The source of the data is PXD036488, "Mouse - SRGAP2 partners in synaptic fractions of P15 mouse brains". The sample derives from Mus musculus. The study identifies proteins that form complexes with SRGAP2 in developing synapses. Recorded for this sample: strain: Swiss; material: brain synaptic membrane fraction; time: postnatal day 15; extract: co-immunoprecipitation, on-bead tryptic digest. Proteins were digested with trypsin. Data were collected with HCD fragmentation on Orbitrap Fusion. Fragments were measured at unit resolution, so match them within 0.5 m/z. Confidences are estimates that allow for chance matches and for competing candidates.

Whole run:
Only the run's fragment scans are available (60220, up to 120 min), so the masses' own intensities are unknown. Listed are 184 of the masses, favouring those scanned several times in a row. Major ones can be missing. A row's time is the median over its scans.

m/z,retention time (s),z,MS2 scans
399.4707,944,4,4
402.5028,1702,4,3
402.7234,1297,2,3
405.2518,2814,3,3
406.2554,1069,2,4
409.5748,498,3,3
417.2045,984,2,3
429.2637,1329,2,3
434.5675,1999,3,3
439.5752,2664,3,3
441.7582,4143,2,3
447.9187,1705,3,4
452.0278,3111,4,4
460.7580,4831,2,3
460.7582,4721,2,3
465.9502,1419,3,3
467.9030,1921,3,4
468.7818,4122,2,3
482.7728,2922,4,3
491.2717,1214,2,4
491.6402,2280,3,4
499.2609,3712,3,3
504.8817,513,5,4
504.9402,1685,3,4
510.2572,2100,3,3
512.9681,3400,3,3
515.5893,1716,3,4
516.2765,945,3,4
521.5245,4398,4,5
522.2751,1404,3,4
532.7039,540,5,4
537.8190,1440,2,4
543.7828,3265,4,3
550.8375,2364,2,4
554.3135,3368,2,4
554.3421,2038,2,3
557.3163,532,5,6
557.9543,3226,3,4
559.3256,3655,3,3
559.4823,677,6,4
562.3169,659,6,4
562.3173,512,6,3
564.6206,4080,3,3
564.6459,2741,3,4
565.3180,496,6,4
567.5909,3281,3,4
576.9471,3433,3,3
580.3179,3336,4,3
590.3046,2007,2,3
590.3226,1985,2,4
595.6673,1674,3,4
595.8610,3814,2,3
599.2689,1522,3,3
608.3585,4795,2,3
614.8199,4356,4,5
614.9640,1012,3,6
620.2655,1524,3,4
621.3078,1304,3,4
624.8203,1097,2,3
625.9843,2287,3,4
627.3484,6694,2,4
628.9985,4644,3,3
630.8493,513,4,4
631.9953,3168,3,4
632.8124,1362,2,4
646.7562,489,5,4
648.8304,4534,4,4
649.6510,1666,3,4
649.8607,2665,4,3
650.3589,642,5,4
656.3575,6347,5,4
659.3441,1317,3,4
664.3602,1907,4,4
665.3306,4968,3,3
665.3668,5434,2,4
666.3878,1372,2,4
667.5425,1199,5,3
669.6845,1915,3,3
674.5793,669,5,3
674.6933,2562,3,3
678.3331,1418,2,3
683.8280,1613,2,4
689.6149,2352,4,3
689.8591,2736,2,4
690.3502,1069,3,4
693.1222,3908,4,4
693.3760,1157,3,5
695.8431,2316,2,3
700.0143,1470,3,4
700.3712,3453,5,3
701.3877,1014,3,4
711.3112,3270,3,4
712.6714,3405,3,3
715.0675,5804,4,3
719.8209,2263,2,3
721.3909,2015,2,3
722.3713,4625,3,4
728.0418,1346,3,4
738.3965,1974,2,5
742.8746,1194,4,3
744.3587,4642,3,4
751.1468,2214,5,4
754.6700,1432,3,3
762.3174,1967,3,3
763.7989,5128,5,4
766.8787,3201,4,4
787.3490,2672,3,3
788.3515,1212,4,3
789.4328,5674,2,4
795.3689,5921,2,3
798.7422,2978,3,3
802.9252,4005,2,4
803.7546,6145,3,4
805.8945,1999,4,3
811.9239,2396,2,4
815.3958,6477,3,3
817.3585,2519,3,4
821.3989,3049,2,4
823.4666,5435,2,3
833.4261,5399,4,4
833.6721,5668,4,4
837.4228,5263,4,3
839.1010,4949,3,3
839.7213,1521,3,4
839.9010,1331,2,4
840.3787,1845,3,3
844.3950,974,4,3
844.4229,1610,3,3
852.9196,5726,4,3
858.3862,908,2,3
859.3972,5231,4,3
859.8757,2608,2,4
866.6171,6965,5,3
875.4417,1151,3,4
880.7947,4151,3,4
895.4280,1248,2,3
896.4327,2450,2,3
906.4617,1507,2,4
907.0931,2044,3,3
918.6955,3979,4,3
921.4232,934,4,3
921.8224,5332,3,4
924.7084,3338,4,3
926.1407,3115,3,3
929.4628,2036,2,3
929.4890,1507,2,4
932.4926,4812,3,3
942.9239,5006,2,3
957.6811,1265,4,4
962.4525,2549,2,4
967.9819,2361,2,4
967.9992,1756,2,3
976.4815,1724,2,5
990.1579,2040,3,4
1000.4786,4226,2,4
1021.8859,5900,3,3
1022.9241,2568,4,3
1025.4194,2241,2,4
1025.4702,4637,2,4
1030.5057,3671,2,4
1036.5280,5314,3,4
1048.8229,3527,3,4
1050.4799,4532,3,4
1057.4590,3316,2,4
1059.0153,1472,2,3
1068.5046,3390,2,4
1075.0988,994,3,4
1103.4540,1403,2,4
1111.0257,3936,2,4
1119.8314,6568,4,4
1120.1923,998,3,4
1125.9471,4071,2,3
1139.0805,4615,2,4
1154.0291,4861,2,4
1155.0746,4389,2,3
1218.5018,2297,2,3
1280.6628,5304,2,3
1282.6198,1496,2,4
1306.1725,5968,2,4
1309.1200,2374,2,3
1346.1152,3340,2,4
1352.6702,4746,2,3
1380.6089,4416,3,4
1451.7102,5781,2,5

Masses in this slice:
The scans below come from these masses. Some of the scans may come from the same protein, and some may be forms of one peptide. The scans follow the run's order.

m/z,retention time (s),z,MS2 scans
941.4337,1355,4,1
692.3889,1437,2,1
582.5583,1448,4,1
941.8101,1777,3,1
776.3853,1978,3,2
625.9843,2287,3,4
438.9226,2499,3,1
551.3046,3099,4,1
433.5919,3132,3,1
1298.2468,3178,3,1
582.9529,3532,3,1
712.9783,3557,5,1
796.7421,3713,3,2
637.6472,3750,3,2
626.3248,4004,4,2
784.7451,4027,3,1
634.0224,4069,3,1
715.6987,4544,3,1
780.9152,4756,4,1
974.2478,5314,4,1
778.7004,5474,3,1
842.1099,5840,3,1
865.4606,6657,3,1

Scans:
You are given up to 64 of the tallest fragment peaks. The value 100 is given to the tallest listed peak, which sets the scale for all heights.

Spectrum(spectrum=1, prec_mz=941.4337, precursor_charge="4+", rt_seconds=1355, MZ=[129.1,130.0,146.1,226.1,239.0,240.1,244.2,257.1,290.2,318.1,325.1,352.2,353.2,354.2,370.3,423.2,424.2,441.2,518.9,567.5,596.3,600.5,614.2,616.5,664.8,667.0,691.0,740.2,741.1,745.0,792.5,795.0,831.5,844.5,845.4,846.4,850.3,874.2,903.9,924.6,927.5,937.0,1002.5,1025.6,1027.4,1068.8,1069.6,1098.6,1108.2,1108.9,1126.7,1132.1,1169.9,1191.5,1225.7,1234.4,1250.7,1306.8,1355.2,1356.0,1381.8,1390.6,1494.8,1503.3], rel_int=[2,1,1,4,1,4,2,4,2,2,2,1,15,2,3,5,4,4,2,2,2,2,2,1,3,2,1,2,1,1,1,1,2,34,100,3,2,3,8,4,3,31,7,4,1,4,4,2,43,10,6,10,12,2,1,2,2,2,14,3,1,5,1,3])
Peptide call: QQLAPGYPKAPGSSEDSSDTSSEDEEDAKRPQMPK
Confidence: 99%
Competing matches: none in contention
Labelled peaks: 226.1 (y2-H2O), 240.1 (b2-NH3), 257.1 (b2), 353.2 (b3-NH3), 354.2 (b3-NH3 isotope), 370.3 (b3), 423.2 (b4-H2O), 441.2 (b4), 664.8 (y11^2), 740.2 (b7-H2O), 741.1 (b7-H2O isotope), 903.9 (y25^3), 924.6 (y16^2), 927.5 (y26^3), 937.0 (prec-H2O^4), 1002.5 (y28^3), 1025.6 (y18^2), 1068.8 (y19^2), 1108.2 (y31^3), 1126.7 (y20^2), 1132.1 (y32^3), 1169.9 (y33^3), 1234.4 (y22^2), 1306.8 (y24^2), 1355.2 (y25^2), 1390.6 (y26^2), 1503.3 (y28^2)

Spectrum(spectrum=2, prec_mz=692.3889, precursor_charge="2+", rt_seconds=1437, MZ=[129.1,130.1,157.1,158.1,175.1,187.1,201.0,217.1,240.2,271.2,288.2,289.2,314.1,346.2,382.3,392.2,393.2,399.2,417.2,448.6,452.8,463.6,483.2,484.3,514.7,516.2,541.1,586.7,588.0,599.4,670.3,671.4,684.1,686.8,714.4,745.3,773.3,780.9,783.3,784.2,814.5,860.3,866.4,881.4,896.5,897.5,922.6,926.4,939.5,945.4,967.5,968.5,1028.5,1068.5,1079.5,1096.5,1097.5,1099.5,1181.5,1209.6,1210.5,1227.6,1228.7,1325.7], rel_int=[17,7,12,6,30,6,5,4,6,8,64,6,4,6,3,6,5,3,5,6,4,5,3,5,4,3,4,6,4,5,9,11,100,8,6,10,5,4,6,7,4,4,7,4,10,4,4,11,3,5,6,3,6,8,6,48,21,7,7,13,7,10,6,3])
Peptide call: RQQQELIAELR
Confidence: 99%
Competing matches: none in contention
Labelled peaks: 129.1 (a1), 157.1 (y1-H2O), 175.1 (y1), 271.2 (y2-NH3), 288.2 (y2), 399.2 (y3-H2O), 417.2 (y3), 670.3 (b5), 714.4 (y6), 783.3 (b6), 896.5 (b7), 897.5 (b7 isotope), 939.5 (a8), 967.5 (b8), 968.5 (b8 isotope), 1068.5 (a9), 1079.5 (b9-NH3), 1096.5 (b9), 1097.5 (b9 isotope), 1099.5 (y9), 1209.6 (b10), 1227.6 (y10), 1228.7 (y10 isotope)

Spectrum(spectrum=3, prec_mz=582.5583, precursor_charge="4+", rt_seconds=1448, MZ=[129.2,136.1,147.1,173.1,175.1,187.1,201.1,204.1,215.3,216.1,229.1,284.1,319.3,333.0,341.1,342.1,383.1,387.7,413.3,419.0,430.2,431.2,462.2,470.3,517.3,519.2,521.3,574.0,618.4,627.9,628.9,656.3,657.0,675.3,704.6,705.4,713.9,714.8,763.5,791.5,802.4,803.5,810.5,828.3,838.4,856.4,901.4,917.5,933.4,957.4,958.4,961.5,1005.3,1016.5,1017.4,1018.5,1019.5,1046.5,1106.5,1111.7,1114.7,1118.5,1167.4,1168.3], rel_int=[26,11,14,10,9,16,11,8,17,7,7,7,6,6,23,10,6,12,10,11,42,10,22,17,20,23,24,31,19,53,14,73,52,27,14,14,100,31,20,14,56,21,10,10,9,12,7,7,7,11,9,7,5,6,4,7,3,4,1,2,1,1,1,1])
Peptide call: KSFVGPGEVDGPGRVVQTSPSAR
Confidence: 99%
Competing matches: none in contention
Labelled peaks: 175.1 (y1), 229.1 (y2-NH3), 333.0 (y3), 419.0 (y12^3), 430.2 (y4), 431.2 (y4 isotope), 462.2 (b4), 517.3 (y5), 519.2 (b5), 618.4 (y6), 627.9 (y12^2), 656.3 (y13^2 or b7-NH3), 713.9 (y14^2), 763.5 (y15^2), 791.5 (b16^2), 802.4 (b8), 803.5 (b8 isotope), 828.3 (y16^2 or y8-NH3), 856.4 (y17^2), 901.4 (b9), 933.4 (y19^2), 1016.5 (b10), 1017.4 (b10 isotope)

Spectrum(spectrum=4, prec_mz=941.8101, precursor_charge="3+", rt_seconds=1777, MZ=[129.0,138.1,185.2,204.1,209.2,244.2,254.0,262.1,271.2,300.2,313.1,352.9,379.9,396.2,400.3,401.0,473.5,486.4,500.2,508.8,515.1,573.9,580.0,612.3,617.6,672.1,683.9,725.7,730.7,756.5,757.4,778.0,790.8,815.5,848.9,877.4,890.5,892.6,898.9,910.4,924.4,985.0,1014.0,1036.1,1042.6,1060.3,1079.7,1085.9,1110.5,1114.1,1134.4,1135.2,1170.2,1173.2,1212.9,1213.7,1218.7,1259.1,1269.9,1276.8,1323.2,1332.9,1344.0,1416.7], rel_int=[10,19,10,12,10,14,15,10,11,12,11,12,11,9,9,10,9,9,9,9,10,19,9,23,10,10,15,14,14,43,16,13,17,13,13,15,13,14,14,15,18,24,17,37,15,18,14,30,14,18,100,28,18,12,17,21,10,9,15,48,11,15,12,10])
Peptide call: LADVSAPSGGPPPPHSPYSGPPSRGSPVR
Confidence: 90%
Competing matches: none in contention
Labelled peaks: 185.2 (b2), 300.2 (b3), 379.9 (y7^2), 486.4 (b5), 515.1 (y5), 756.5 (y23^3), 790.8 (y15^2), 985.0 (y19^2 or b21^2), 1014.0 (y20^2), 1085.9 (y22^2), 1134.4 (y23^2)

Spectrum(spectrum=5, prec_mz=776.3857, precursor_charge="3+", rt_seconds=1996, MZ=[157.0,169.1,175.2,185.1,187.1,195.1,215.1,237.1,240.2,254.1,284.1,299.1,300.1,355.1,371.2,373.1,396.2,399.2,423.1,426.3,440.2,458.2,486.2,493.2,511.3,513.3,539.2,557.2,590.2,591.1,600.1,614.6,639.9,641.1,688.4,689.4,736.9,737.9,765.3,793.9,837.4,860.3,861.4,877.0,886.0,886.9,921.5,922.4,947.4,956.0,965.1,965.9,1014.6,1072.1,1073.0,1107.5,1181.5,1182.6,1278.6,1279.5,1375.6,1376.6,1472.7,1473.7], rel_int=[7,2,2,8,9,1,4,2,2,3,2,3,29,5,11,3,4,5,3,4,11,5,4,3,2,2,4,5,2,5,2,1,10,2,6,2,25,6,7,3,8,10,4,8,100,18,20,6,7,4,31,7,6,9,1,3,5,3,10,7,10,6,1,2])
Against scan 4, this peptide measures about 496.27 Da lighter. Shared peaks include that scan's b2, b3 and b5. Shifted by that mass, divided by the ion's charge: that scan's y23^2 to 886.0 (y18^2 here).
Peptide call: LADVSAPSGGPPPPHSPYSGPPSR
Confidence: 99%
Competing matches: none in contention
Labelled peaks: 185.1 (b2), 300.1 (b3), 371.2 (a4 or b8^2), 399.2 (b4), 458.2 (a5), 486.2 (b5), 513.3 (y5), 539.2 (b6-H2O), 557.2 (b6), 639.9 (y12^2), 688.4 (y13^2), 736.9 (y14^2), 765.3 (y15^2), 793.9 (y16^2), 860.3 (y8), 861.4 (y8 isotope), 877.0 (y18-H2O^2), 886.0 (y18^2), 921.5 (y19^2), 947.4 (y9), 956.0 (y20-H2O^2), 965.1 (y20^2), 1014.6 (y21^2), 1072.1 (y22^2), 1107.5 (y23^2), 1181.5 (y11), 1182.6 (y11 isotope), 1278.6 (y12), 1279.5 (y12 isotope), 1375.6 (y13), 1376.6 (y13 isotope), 1472.7 (y14)

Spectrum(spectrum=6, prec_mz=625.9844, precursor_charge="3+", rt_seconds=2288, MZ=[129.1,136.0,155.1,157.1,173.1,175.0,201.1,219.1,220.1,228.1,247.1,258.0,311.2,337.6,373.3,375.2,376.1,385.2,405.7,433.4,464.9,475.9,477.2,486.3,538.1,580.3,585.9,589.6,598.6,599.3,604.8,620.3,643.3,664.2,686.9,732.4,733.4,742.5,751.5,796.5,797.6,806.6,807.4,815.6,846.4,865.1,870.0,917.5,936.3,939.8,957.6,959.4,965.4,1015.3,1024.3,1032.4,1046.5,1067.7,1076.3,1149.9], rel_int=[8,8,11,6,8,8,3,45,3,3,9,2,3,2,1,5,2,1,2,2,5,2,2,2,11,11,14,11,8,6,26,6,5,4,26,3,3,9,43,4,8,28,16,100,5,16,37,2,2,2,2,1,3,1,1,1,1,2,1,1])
Peptide call: M[+15.9949]VQESDLERHVTFLR
Confidence: 99%
Competing matches: none in contention
Labelled peaks: 157.1 (y1-H2O), 175.0 (y1), 219.1 (a2), 247.1 (b2), 375.2 (b3), 376.1 (b3 isotope), 464.9 (y7^2), 538.1 (y13-H2O^3), 585.9 (y9^2), 643.3 (y10^2), 686.9 (y11^2), 742.5 (y12-H2O^2), 751.5 (y12^2), 806.6 (y13-H2O^2), 815.6 (y13^2), 865.1 (y14^2)

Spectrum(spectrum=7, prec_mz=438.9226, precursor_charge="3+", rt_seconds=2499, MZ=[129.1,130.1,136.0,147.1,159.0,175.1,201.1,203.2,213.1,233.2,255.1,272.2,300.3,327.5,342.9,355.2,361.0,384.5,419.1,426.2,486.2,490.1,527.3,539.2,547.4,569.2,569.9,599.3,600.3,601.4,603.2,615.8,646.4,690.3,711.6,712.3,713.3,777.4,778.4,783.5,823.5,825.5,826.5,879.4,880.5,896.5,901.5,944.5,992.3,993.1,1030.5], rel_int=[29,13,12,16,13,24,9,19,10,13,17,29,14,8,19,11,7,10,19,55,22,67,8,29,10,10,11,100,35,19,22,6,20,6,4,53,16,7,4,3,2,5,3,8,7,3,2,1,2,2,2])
Peptide call: LTRLDILAM[+15.9949]PR
Confidence: 99%
Competing matches: none in contention
Labelled peaks: 175.1 (y1), 255.1 (y2-NH3), 272.2 (y2), 300.3 (b5^2), 419.1 (y3), 490.1 (y4), 599.3 (b5), 600.3 (b5 isotope), 603.2 (y5), 712.3 (b6), 713.3 (b6 isotope), 825.5 (b7), 826.5 (b7 isotope), 879.4 (b8-NH3), 896.5 (b8), 944.5 (y8)

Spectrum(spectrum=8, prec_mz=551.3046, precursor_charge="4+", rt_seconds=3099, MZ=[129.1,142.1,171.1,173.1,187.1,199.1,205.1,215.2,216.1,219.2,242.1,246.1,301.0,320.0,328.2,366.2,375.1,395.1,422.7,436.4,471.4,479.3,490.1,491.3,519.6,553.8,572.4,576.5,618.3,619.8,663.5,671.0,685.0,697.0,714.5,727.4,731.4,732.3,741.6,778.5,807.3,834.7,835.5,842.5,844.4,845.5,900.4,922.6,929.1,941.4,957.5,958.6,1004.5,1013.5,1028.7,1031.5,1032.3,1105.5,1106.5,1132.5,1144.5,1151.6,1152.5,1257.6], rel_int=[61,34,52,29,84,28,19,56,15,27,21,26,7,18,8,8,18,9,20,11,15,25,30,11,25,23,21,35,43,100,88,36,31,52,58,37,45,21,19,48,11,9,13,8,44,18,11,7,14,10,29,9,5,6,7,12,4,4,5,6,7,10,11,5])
Peptide call: LTMGMLKSPNTAILIKDEAR
Confidence: 99%
Competing matches: none in contention
Labelled peaks: 187.1 (a2), 215.2 (b2), 246.1 (y2), 328.2 (b3-H2O), 366.2 (y6^2), 375.1 (y3), 422.7 (y7^2 or b8-H2O^2), 479.3 (y8^2), 490.1 (y4), 491.3 (y4 isotope), 519.6 (y14^3), 618.3 (y5), 619.8 (y17^3), 663.5 (y18^3), 671.0 (y12^2), 697.0 (y19^3), 714.5 (y13^2), 727.4 (b14-H2O^2), 731.4 (y6), 732.3 (y6 isotope), 778.5 (y14^2), 844.4 (y7), 845.5 (y7 isotope), 900.4 (y16^2), 929.1 (y17^2), 941.4 (b9-H2O), 957.5 (y8), 958.6 (y8 isotope), 1028.7 (y9)

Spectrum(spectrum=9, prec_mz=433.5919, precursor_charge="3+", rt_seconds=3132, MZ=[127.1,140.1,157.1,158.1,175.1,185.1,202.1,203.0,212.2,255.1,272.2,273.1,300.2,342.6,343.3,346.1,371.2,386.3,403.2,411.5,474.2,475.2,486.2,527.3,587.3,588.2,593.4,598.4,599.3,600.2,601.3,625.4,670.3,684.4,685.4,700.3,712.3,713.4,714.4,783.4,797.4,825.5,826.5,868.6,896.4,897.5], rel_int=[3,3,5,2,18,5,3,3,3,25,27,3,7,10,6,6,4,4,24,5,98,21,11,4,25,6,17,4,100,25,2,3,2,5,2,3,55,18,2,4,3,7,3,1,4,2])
Against scan 7, this peptide measures about 15.99 Da lighter. The peaks in common include that scan's b5, b5^2, b6, b7, b8, y1 and y2. Moved by the same mass: that scan's y3 to 403.2, y4 to 474.2, y5 to 587.3.
Peptide call: LTRLDILAMPR
Confidence: 99%
Competing matches: none in contention
Labelled peaks: 157.1 (y1-H2O), 175.1 (y1), 202.1 (y3^2), 255.1 (y2-NH3), 272.2 (y2), 300.2 (b5^2), 371.2 (b3), 403.2 (y3), 474.2 (y4), 475.2 (y4 isotope), 587.3 (y5), 588.2 (y5 isotope), 593.4 (y10^2), 599.3 (b5), 600.2 (b5 isotope), 700.3 (y6), 712.3 (b6), 713.4 (b6 isotope), 825.5 (b7), 826.5 (b7 isotope), 896.4 (b8), 897.5 (b8 isotope)

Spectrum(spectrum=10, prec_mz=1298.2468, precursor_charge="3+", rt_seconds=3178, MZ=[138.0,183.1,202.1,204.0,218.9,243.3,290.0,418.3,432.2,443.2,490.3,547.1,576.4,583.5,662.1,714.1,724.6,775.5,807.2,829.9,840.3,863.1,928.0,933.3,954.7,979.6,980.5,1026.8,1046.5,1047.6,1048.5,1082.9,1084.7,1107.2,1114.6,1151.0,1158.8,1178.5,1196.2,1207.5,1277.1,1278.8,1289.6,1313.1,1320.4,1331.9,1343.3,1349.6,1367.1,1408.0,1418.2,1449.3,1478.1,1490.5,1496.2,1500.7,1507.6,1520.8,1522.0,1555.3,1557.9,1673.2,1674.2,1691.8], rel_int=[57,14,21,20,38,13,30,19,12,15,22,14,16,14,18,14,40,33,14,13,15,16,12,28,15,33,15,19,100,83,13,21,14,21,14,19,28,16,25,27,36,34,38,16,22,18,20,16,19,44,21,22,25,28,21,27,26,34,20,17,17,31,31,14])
Peptide call: AM[+15.9949]AQEDSESLEEDSSSEEEDETPAQATPLGRLPQAK with an M+1 precursor
Confidence: 85%
Competing matches: none in contention
Labelled peaks: 218.9 (b2), 290.0 (b3), 418.3 (b4), 443.2 (y4), 490.3 (y9^2), 547.1 (b5), 576.4 (y11^2), 662.1 (b6), 724.6 (y14^2), 979.6 (y9), 980.5 (y9 isotope), 1158.8 (y32^3), 1207.5 (b11), 1278.8 (y24^2), 1343.3 (y25^2), 1408.0 (y26^2), 1507.6 (y28^2), 1673.2 (y31^2)

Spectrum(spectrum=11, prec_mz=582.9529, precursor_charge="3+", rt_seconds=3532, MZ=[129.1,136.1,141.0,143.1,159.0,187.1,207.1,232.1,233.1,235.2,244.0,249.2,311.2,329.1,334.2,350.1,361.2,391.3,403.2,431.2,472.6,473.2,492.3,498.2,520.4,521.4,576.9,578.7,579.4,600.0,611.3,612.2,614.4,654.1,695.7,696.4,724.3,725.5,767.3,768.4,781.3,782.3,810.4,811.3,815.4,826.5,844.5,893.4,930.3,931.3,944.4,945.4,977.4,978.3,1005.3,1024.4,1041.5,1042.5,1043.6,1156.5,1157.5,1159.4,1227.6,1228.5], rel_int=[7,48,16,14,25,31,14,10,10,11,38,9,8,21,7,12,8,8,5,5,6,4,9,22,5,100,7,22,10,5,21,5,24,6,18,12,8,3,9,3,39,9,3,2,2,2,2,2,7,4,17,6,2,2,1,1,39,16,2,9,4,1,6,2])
Peptide call: GEGLYADPYGLLHEGR
Confidence: 99%
Competing matches: none in contention
Labelled peaks: 136.1 (imm. Y), 159.0 (a2), 187.1 (b2), 232.1 (y2), 244.0 (b3), 329.1 (a4), 361.2 (y3), 391.3 (y7^2), 472.6 (y8^2), 492.3 (a5), 498.2 (y4), 521.4 (y9^2), 576.9 (prec-H2O^3), 578.7 (y10^2), 611.3 (y5), 612.2 (y5 isotope), 614.4 (y11^2), 695.7 (y12^2), 724.3 (y6), 725.5 (y6 isotope), 781.3 (y7), 782.3 (y7 isotope), 944.4 (y8), 945.4 (y8 isotope), 1005.3 (b10-H2O), 1041.5 (y9), 1042.5 (y9 isotope), 1156.5 (y10), 1157.5 (y10 isotope), 1227.6 (y11), 1228.5 (y11 isotope)

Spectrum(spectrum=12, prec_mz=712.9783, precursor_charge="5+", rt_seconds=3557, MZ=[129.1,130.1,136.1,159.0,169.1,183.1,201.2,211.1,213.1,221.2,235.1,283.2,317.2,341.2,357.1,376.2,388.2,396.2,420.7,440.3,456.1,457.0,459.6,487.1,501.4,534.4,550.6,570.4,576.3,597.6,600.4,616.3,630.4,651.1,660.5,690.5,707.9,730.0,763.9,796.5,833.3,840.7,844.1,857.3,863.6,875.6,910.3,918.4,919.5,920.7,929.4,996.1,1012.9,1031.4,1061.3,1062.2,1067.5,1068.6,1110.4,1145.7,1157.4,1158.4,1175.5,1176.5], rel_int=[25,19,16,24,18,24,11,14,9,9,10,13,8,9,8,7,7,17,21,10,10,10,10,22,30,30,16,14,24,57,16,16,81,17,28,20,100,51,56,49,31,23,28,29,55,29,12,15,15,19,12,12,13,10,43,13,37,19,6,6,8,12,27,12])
Peptide call: [-17.0265]-QESFTKEPTSGPPAPGKLPHISSHPLLQDLAAAR
Confidence: 90%
Competing matches: none in contention
Labelled peaks: 159.0 (y3^2), 213.1 (a2), 317.2 (y3), 388.2 (y4), 501.4 (y5), 534.4 (y10^2), 576.3 (b5), 616.3 (y6), 707.9 (y20^3), 763.9 (y22^3), 796.5 (y23^3), 833.3 (b7), 857.3 (y8), 863.6 (y16^2), 918.4 (b18^2), 996.1 (y29^3), 1012.9 (y19^2), 1031.4 (b9), 1061.3 (y20^2), 1067.5 (y10), 1068.6 (y10 isotope), 1157.4 (b11-H2O), 1158.4 (b11-NH3), 1175.5 (b11), 1176.5 (b11 isotope)

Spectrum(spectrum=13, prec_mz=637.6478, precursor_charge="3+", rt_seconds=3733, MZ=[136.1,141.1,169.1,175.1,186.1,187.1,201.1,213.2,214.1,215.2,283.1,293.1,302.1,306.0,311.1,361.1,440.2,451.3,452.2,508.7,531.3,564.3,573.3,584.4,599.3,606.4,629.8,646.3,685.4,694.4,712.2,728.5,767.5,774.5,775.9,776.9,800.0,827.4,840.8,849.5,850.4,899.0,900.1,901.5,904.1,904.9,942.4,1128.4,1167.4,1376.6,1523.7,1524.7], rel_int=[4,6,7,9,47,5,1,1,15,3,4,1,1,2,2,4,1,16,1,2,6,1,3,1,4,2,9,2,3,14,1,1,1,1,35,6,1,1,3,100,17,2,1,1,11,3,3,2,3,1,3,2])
Peptide call: NVFYELEDVRDIQDR
Confidence: 99%
Competing matches: none in contention
Labelled peaks: 136.1 (imm. Y), 175.1 (y1), 186.1 (a2), 214.1 (b2), 361.1 (b3), 451.3 (y7^2), 508.7 (y8^2), 531.3 (y4), 573.3 (y9^2), 629.8 (y10^2), 646.3 (y5), 685.4 (y11-H2O^2), 694.4 (y11^2), 775.9 (y12^2), 849.5 (y13^2), 899.0 (y14^2), 901.5 (y7), 1128.4 (y9-NH3)

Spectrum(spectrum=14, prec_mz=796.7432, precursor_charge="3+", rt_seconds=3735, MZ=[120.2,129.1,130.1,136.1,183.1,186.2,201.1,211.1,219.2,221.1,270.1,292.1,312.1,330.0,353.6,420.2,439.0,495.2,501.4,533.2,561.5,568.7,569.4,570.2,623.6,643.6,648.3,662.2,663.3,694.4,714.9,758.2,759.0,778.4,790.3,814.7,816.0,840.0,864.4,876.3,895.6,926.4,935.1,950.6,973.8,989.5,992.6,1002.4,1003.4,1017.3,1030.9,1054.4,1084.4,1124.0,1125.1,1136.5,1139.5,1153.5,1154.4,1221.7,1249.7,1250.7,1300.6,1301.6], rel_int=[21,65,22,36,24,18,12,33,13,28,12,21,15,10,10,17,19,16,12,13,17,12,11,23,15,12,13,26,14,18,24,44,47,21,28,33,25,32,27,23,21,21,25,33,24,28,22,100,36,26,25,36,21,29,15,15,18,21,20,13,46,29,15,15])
Peptide call: SRVYSPSVLFLHPDMGIGGAER
Confidence: 90%
Competing matches: none in contention
Labelled peaks: 120.2 (imm. F), 136.1 (imm. Y), 439.0 (b8^2), 495.2 (b9^2 or b13^3), 568.7 (b10^2), 570.2 (y11^2), 790.3 (y8), 876.3 (b8), 950.6 (b17^2), 989.5 (b9), 1002.4 (y10), 1003.4 (y10 isotope), 1136.5 (b10), 1139.5 (y11), 1249.7 (b11), 1250.7 (b11 isotope)

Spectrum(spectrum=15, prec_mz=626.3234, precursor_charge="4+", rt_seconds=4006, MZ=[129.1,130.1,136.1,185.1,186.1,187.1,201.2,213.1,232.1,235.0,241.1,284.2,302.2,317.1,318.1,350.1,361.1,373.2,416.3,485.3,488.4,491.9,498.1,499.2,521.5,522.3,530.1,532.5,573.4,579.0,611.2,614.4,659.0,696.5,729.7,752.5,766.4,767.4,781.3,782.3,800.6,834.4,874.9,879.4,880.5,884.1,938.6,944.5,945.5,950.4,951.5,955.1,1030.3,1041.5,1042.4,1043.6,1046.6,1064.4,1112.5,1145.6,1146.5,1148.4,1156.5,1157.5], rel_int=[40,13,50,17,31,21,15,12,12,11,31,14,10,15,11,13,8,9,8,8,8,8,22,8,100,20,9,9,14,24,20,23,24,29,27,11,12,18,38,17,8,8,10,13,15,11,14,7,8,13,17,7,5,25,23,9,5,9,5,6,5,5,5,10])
Compared with scan 11, this peptide measures about 755.43 Da heavier. Shared peaks include scan 11's y3, y4, y5, y7, y8, y9, y10 and y11^2.
Peptide call: AGGMVLVKGEGLYADPYGLLHEGR
Confidence: 99%
Competing matches: none in contention
Labelled peaks: 129.1 (b2), 136.1 (imm. Y), 186.1 (b3), 232.1 (y2), 317.1 (b4), 361.1 (y3), 416.3 (b5), 498.1 (y4), 499.2 (y4 isotope), 611.2 (y5), 614.4 (y11^2), 752.5 (y13^2), 781.3 (y7), 782.3 (y7 isotope), 944.5 (y8), 1041.5 (y9), 1112.5 (b12), 1156.5 (y10)

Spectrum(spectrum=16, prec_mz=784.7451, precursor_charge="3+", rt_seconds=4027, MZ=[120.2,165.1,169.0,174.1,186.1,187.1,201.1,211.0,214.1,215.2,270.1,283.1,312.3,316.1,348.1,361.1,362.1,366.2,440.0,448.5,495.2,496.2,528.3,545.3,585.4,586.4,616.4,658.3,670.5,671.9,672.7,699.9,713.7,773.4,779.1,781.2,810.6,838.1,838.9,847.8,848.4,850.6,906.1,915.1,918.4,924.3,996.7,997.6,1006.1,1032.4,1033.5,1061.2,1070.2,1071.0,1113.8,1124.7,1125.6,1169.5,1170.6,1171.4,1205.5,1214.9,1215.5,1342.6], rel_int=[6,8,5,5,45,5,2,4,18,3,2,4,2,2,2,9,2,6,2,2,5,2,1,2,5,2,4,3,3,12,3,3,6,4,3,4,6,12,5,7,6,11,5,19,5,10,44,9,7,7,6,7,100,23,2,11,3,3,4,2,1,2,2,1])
Relative to scan 13, this peptide measures about 441.29 Da heavier. The peaks in common include scan 13's b2 and b3. Shifted by that mass, divided by the ion's charge: that scan's y1 to 616.4 (y5 here), y7^2 to 671.9 (y11^2 here), y10^2 to 850.6 (y14^2 here), y11^2 to 915.1 (y15^2 here), y12^2 to 996.7 (y16^2 here).
Peptide call: NVFYELEDVRDIQDRSIIK
Confidence: 90%
Competing matches: none in contention
Labelled peaks: 120.2 (imm. F), 186.1 (a2), 214.1 (b2), 361.1 (b3), 362.1 (b3 isotope), 366.2 (y6^2), 616.4 (y5), 671.9 (y11^2), 850.6 (y14^2), 915.1 (y15^2), 996.7 (y16^2), 1070.2 (y17^2)

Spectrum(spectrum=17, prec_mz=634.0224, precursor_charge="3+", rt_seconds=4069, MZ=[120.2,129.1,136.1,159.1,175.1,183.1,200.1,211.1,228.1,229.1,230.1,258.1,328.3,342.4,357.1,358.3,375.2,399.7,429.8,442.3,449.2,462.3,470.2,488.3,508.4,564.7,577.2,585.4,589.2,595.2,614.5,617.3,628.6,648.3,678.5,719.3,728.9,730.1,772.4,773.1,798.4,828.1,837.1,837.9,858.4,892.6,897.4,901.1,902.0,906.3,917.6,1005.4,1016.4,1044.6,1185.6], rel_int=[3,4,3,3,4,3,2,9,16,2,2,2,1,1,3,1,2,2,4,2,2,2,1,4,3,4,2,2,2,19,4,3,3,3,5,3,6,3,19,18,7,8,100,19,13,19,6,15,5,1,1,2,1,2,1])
Peptide call: VQESTQVLRELEISLR
Confidence: 99%
Competing matches: none in contention
Labelled peaks: 175.1 (y1), 200.1 (a2), 211.1 (b2-NH3), 228.1 (b2), 357.1 (b3), 375.2 (y3), 488.3 (y4), 508.4 (y8^2), 564.7 (y9^2), 595.2 (y15-H2O^3), 614.5 (y10^2), 617.3 (y5), 678.5 (y11^2), 728.9 (y12^2), 772.4 (b7 or y13^2), 828.1 (y14-H2O^2), 837.1 (y14^2), 901.1 (y15^2)

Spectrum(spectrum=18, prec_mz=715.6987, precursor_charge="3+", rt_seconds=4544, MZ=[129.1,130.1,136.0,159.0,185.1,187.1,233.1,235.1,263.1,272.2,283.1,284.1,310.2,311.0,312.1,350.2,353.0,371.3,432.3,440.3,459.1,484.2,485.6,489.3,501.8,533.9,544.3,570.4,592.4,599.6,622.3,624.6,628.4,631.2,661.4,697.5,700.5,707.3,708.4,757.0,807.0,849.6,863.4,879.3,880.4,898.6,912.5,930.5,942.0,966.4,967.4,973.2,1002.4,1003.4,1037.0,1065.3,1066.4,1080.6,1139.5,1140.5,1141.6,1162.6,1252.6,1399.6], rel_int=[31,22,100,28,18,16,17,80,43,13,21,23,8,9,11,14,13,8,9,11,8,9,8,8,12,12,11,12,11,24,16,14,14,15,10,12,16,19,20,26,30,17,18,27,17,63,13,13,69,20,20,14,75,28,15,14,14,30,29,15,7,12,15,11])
Relative to scan 14, the neutral mass is about 243.13 Da lighter. Shared peaks include scan 14's y10, y11 and y11^2.
Peptide call: VYSPSVLFLHPDMGIGGAER
Confidence: 99%
Competing matches: none in contention
Labelled peaks: 136.0 (imm. Y), 235.1 (a2), 263.1 (b2), 350.2 (b3), 432.3 (y4), 489.3 (y5), 501.8 (y10^2), 570.4 (y11^2), 599.6 (y17^3), 700.5 (y13^2), 757.0 (y14^2), 898.6 (y17^2), 912.5 (b18-H2O^2), 942.0 (y18^2), 1002.4 (y10), 1003.4 (y10 isotope), 1139.5 (y11), 1140.5 (y11 isotope), 1252.6 (y12), 1399.6 (y13)

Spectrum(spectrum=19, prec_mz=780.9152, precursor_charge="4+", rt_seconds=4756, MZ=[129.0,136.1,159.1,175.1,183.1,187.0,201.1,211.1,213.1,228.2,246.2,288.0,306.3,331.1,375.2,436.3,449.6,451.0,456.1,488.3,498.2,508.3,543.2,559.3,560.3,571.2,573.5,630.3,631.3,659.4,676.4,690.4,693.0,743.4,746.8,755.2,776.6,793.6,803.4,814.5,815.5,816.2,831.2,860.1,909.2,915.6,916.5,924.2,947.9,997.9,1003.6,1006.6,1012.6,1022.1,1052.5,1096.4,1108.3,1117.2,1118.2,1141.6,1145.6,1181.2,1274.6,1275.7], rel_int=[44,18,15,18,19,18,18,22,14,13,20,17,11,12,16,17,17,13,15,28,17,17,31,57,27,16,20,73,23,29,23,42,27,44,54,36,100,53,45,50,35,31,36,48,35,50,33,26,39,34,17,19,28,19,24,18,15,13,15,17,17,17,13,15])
Peptide call: ASRLDFHAQDTHLILKETETALAALEAR
Confidence: 99%
Competing matches: none in contention
Labelled peaks: 159.1 (b2), 175.1 (y1), 228.2 (y2-H2O), 246.2 (y2), 375.2 (y3), 449.6 (b8^2), 488.3 (y4), 543.2 (b5), 559.3 (y5), 560.3 (y5 isotope), 571.2 (b10^2), 573.5 (y11^2), 630.3 (y6), 631.3 (y6 isotope), 659.4 (b17^3), 690.4 (b6 or b12^2), 743.4 (y7), 746.8 (b13^2), 776.6 (prec-H2O^4), 793.6 (b21^3), 803.4 (b14^2), 814.5 (y8), 831.2 (b22^3), 860.1 (b15^2), 915.6 (y9), 916.5 (y9 isotope), 924.2 (b16^2), 1141.6 (b10), 1145.6 (y11), 1274.6 (y12)

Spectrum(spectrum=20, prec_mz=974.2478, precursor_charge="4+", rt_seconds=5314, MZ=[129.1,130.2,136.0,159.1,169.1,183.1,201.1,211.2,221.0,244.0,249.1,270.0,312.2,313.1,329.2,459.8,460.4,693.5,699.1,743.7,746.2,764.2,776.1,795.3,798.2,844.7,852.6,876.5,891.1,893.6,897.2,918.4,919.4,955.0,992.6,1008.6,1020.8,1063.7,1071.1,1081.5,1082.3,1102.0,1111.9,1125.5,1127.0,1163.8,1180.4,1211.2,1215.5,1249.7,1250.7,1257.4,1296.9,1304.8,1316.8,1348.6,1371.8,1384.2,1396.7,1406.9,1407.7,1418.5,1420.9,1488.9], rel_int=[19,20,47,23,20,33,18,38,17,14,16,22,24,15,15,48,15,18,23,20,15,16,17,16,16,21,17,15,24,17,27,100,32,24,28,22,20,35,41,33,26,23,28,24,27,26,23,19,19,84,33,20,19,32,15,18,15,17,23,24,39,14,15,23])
Peptide call: GEGLYADPYGLLHEGRLSLAAAAGDPFAYPGAGGLYKR
Confidence: 90%
Competing matches: none in contention
Labelled peaks: 136.0 (imm. Y), 159.1 (a2), 169.1 (b2-H2O), 244.0 (b3), 329.2 (a4), 459.8 (y9^2), 693.5 (y6), 764.2 (y7), 795.3 (b24^3), 918.4 (y9), 919.4 (y9 isotope), 1063.7 (y31^3), 1081.5 (y10), 1082.3 (y10 isotope), 1102.0 (y32^3), 1163.8 (b23^2), 1249.7 (b25^2 or b12), 1371.8 (b27^2), 1396.7 (y13), 1407.7 (b28^2), 1488.9 (b29^2)

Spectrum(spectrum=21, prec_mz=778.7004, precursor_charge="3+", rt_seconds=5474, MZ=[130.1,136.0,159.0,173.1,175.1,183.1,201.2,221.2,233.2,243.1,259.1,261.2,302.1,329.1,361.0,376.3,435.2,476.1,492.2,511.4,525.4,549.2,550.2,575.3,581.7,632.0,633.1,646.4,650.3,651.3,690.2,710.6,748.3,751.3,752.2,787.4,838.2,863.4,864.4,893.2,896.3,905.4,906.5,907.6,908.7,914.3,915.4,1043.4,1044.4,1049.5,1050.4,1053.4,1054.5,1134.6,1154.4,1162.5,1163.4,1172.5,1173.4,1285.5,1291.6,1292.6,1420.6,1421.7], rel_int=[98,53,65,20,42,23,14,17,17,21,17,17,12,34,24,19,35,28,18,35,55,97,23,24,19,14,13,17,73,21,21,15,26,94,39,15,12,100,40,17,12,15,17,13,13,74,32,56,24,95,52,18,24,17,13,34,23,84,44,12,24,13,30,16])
Peptide call: FYRAPIDWIEEYTTGMADR
Confidence: 99%
Competing matches: none in contention
Labelled peaks: 136.0 (imm. Y), 159.0 (imm. W), 175.1 (y1), 361.0 (y3), 376.3 (y7^2), 492.2 (y4), 525.4 (b8^2), 549.2 (y5), 550.2 (y5 isotope), 581.7 (b9^2), 646.4 (b10^2), 650.3 (y6), 651.3 (y6 isotope), 710.6 (b11^2), 748.3 (b6), 751.3 (y7), 752.2 (y7 isotope), 863.4 (b7), 864.4 (b7 isotope), 893.2 (b14^2), 896.3 (y8-H2O), 914.3 (y8), 915.4 (y8 isotope), 1043.4 (y9), 1044.4 (y9 isotope), 1049.5 (b8), 1050.4 (b8 isotope), 1154.4 (y10-H2O), 1162.5 (b9), 1163.4 (b9 isotope), 1172.5 (y10), 1173.4 (y10 isotope), 1285.5 (y11), 1291.6 (b10), 1292.6 (b10 isotope), 1420.6 (b11), 1421.7 (b11 isotope)

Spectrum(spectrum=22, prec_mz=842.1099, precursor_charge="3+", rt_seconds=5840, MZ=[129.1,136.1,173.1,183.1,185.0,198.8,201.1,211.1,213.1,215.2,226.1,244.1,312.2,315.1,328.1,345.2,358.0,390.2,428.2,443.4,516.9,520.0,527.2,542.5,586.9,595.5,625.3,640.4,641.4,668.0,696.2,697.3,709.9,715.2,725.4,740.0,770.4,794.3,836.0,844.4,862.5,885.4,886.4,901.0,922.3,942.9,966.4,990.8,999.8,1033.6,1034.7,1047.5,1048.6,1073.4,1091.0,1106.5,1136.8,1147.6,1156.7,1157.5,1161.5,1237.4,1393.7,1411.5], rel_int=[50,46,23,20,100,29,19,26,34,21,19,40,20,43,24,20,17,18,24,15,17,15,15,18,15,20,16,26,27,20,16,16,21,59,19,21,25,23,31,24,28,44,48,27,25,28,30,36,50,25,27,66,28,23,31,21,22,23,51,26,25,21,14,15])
Peptide call: LVDQALLTMDTYLGQFPDIKSR
Confidence: 99%
Competing matches: none in contention
Labelled peaks: 136.1 (imm. Y), 185.0 (a2), 213.1 (b2), 328.1 (b3), 390.2 (y3), 428.2 (a4 or b8^2), 527.2 (b5), 640.4 (b6), 715.2 (y6), 725.4 (a7), 770.4 (y13^2), 836.0 (y14^2), 844.4 (y7-H2O), 862.5 (y7), 886.4 (y15^2), 942.9 (y16^2), 990.8 (y8 or y17-H2O^2), 999.8 (y17^2), 1047.5 (y9), 1048.6 (y9 isotope), 1147.6 (y20-H2O^2), 1156.7 (y20^2)

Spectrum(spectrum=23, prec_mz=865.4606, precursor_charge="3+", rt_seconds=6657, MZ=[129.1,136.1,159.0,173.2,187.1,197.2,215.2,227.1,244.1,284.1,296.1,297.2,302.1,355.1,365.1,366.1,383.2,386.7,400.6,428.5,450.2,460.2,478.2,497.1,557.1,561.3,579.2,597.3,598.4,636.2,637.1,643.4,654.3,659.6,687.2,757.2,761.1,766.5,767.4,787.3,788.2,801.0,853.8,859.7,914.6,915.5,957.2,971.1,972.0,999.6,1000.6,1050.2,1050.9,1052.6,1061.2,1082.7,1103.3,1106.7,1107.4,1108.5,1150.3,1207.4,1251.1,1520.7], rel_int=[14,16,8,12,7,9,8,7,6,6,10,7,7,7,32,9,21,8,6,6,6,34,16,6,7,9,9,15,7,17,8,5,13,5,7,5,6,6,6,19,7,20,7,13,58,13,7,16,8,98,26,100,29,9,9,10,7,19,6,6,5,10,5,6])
Peptide call: [-17.0265]-QIASLTGLVQSALLRGSEPETPSEK
Confidence: 90%
Competing matches: none in contention
Labelled peaks: 129.1 (y1-H2O), 197.2 (a2), 296.1 (b3), 355.1 (a4), 365.1 (b4-H2O), 383.2 (b4), 460.2 (y4), 478.2 (b5-H2O), 561.3 (y5), 579.2 (b6-H2O), 597.3 (b6), 598.4 (b6 isotope), 636.2 (b7-H2O), 637.1 (b7-H2O isotope), 654.3 (b7), 787.3 (y7), 788.2 (y7 isotope), 801.0 (y15^2), 859.7 (prec-H2O^3), 914.6 (y17^2), 971.1 (y18^2), 999.6 (y19^2), 1050.2 (y20^2), 1106.7 (y21^2), 1150.3 (y22^2)

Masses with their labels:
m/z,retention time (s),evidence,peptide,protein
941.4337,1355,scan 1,QQLAPGYPKAPGSSEDSSDTSSEDEEDAKRPQMPK,a variant or close relative of Tcof1
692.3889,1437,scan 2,RQQQELIAELR,Fmnl2
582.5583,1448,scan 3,KSFVGPGEVDGPGRVVQTSPSAR,Cep170b
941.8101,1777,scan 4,LADVSAPSGGPPPPHSPYSGPPSRGSPVR,Srcin1
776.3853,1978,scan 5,LADVSAPSGGPPPPHSPYSGPPSR,Srcin1
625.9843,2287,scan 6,M[+15.9949]VQESDLERHVTFLR,Alg2
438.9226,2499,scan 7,LTRLDILAM[+15.9949]PR,Cep170b
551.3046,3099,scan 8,LTMGMLKSPNTAILIKDEAR,Srcin1
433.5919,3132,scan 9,LTRLDILAMPR,Cep170b
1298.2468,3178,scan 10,AM[+15.9949]AQEDSESLEEDSSSEEEDETPAQATPLGRLPQAK with an M+1 precursor,Tcof1
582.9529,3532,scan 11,GEGLYADPYGLLHEGR,Srcin1
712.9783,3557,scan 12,[-17.0265]-QESFTKEPTSGPPAPGKLPHISSHPLLQDLAAAR,Cep170b
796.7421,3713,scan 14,SRVYSPSVLFLHPDMGIGGAER,Alg2
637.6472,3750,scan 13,NVFYELEDVRDIQDR,Srcin1
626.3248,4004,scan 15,AGGMVLVKGEGLYADPYGLLHEGR,Srcin1
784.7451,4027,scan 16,NVFYELEDVRDIQDRSIIK,Srcin1
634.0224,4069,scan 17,VQESTQVLRELEISLR,Fmnl2
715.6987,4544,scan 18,VYSPSVLFLHPDMGIGGAER,Alg2
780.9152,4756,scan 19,ASRLDFHAQDTHLILKETETALAALEAR,Cep170b
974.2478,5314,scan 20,GEGLYADPYGLLHEGRLSLAAAAGDPFAYPGAGGLYKR,a variant or close relative of Srcin1
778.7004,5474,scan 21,FYRAPIDWIEEYTTGMADR,Alg2
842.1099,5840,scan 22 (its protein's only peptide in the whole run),LVDQALLTMDTYLGQFPDIKSR,Bin1 (rests on one peptide)
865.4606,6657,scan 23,[-17.0265]-QIASLTGLVQSALLRGSEPETPSEK,Srcin1

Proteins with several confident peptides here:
- Scans 1 and 10: 2 peptides of Treacle protein (Tcof1, O08784) or of its close relatives.
- Scans 2 and 17: 2 peptides of Formin-like protein 2 (Fmnl2, A2APV2). These scans cover residues 100-115 and 1022-1032 of its 1086 residues.
- Scans 3, 7, 9, 12 and 19: 4 peptides of Centrosomal protein of 170 kDa protein B (Cep170b, Q80U49). These scans cover residues 801-823, 860-921 and 1151-1161 of its 1574 residues.
- Scans 4, 5, 8, 11, 13, 15, 16, 20 and 23: 9 peptides of SRC kinase signaling inhibitor 1 (Srcin1, Q9QWI6) or of its close relatives.
- Scans 6, 14, 18 and 21: 4 peptides of Alpha-1,3/1,6-mannosyltransferase ALG2 (Alg2, Q9DBE8). These scans cover residues 10-31, 154-172 and 287-301 of its 415 residues.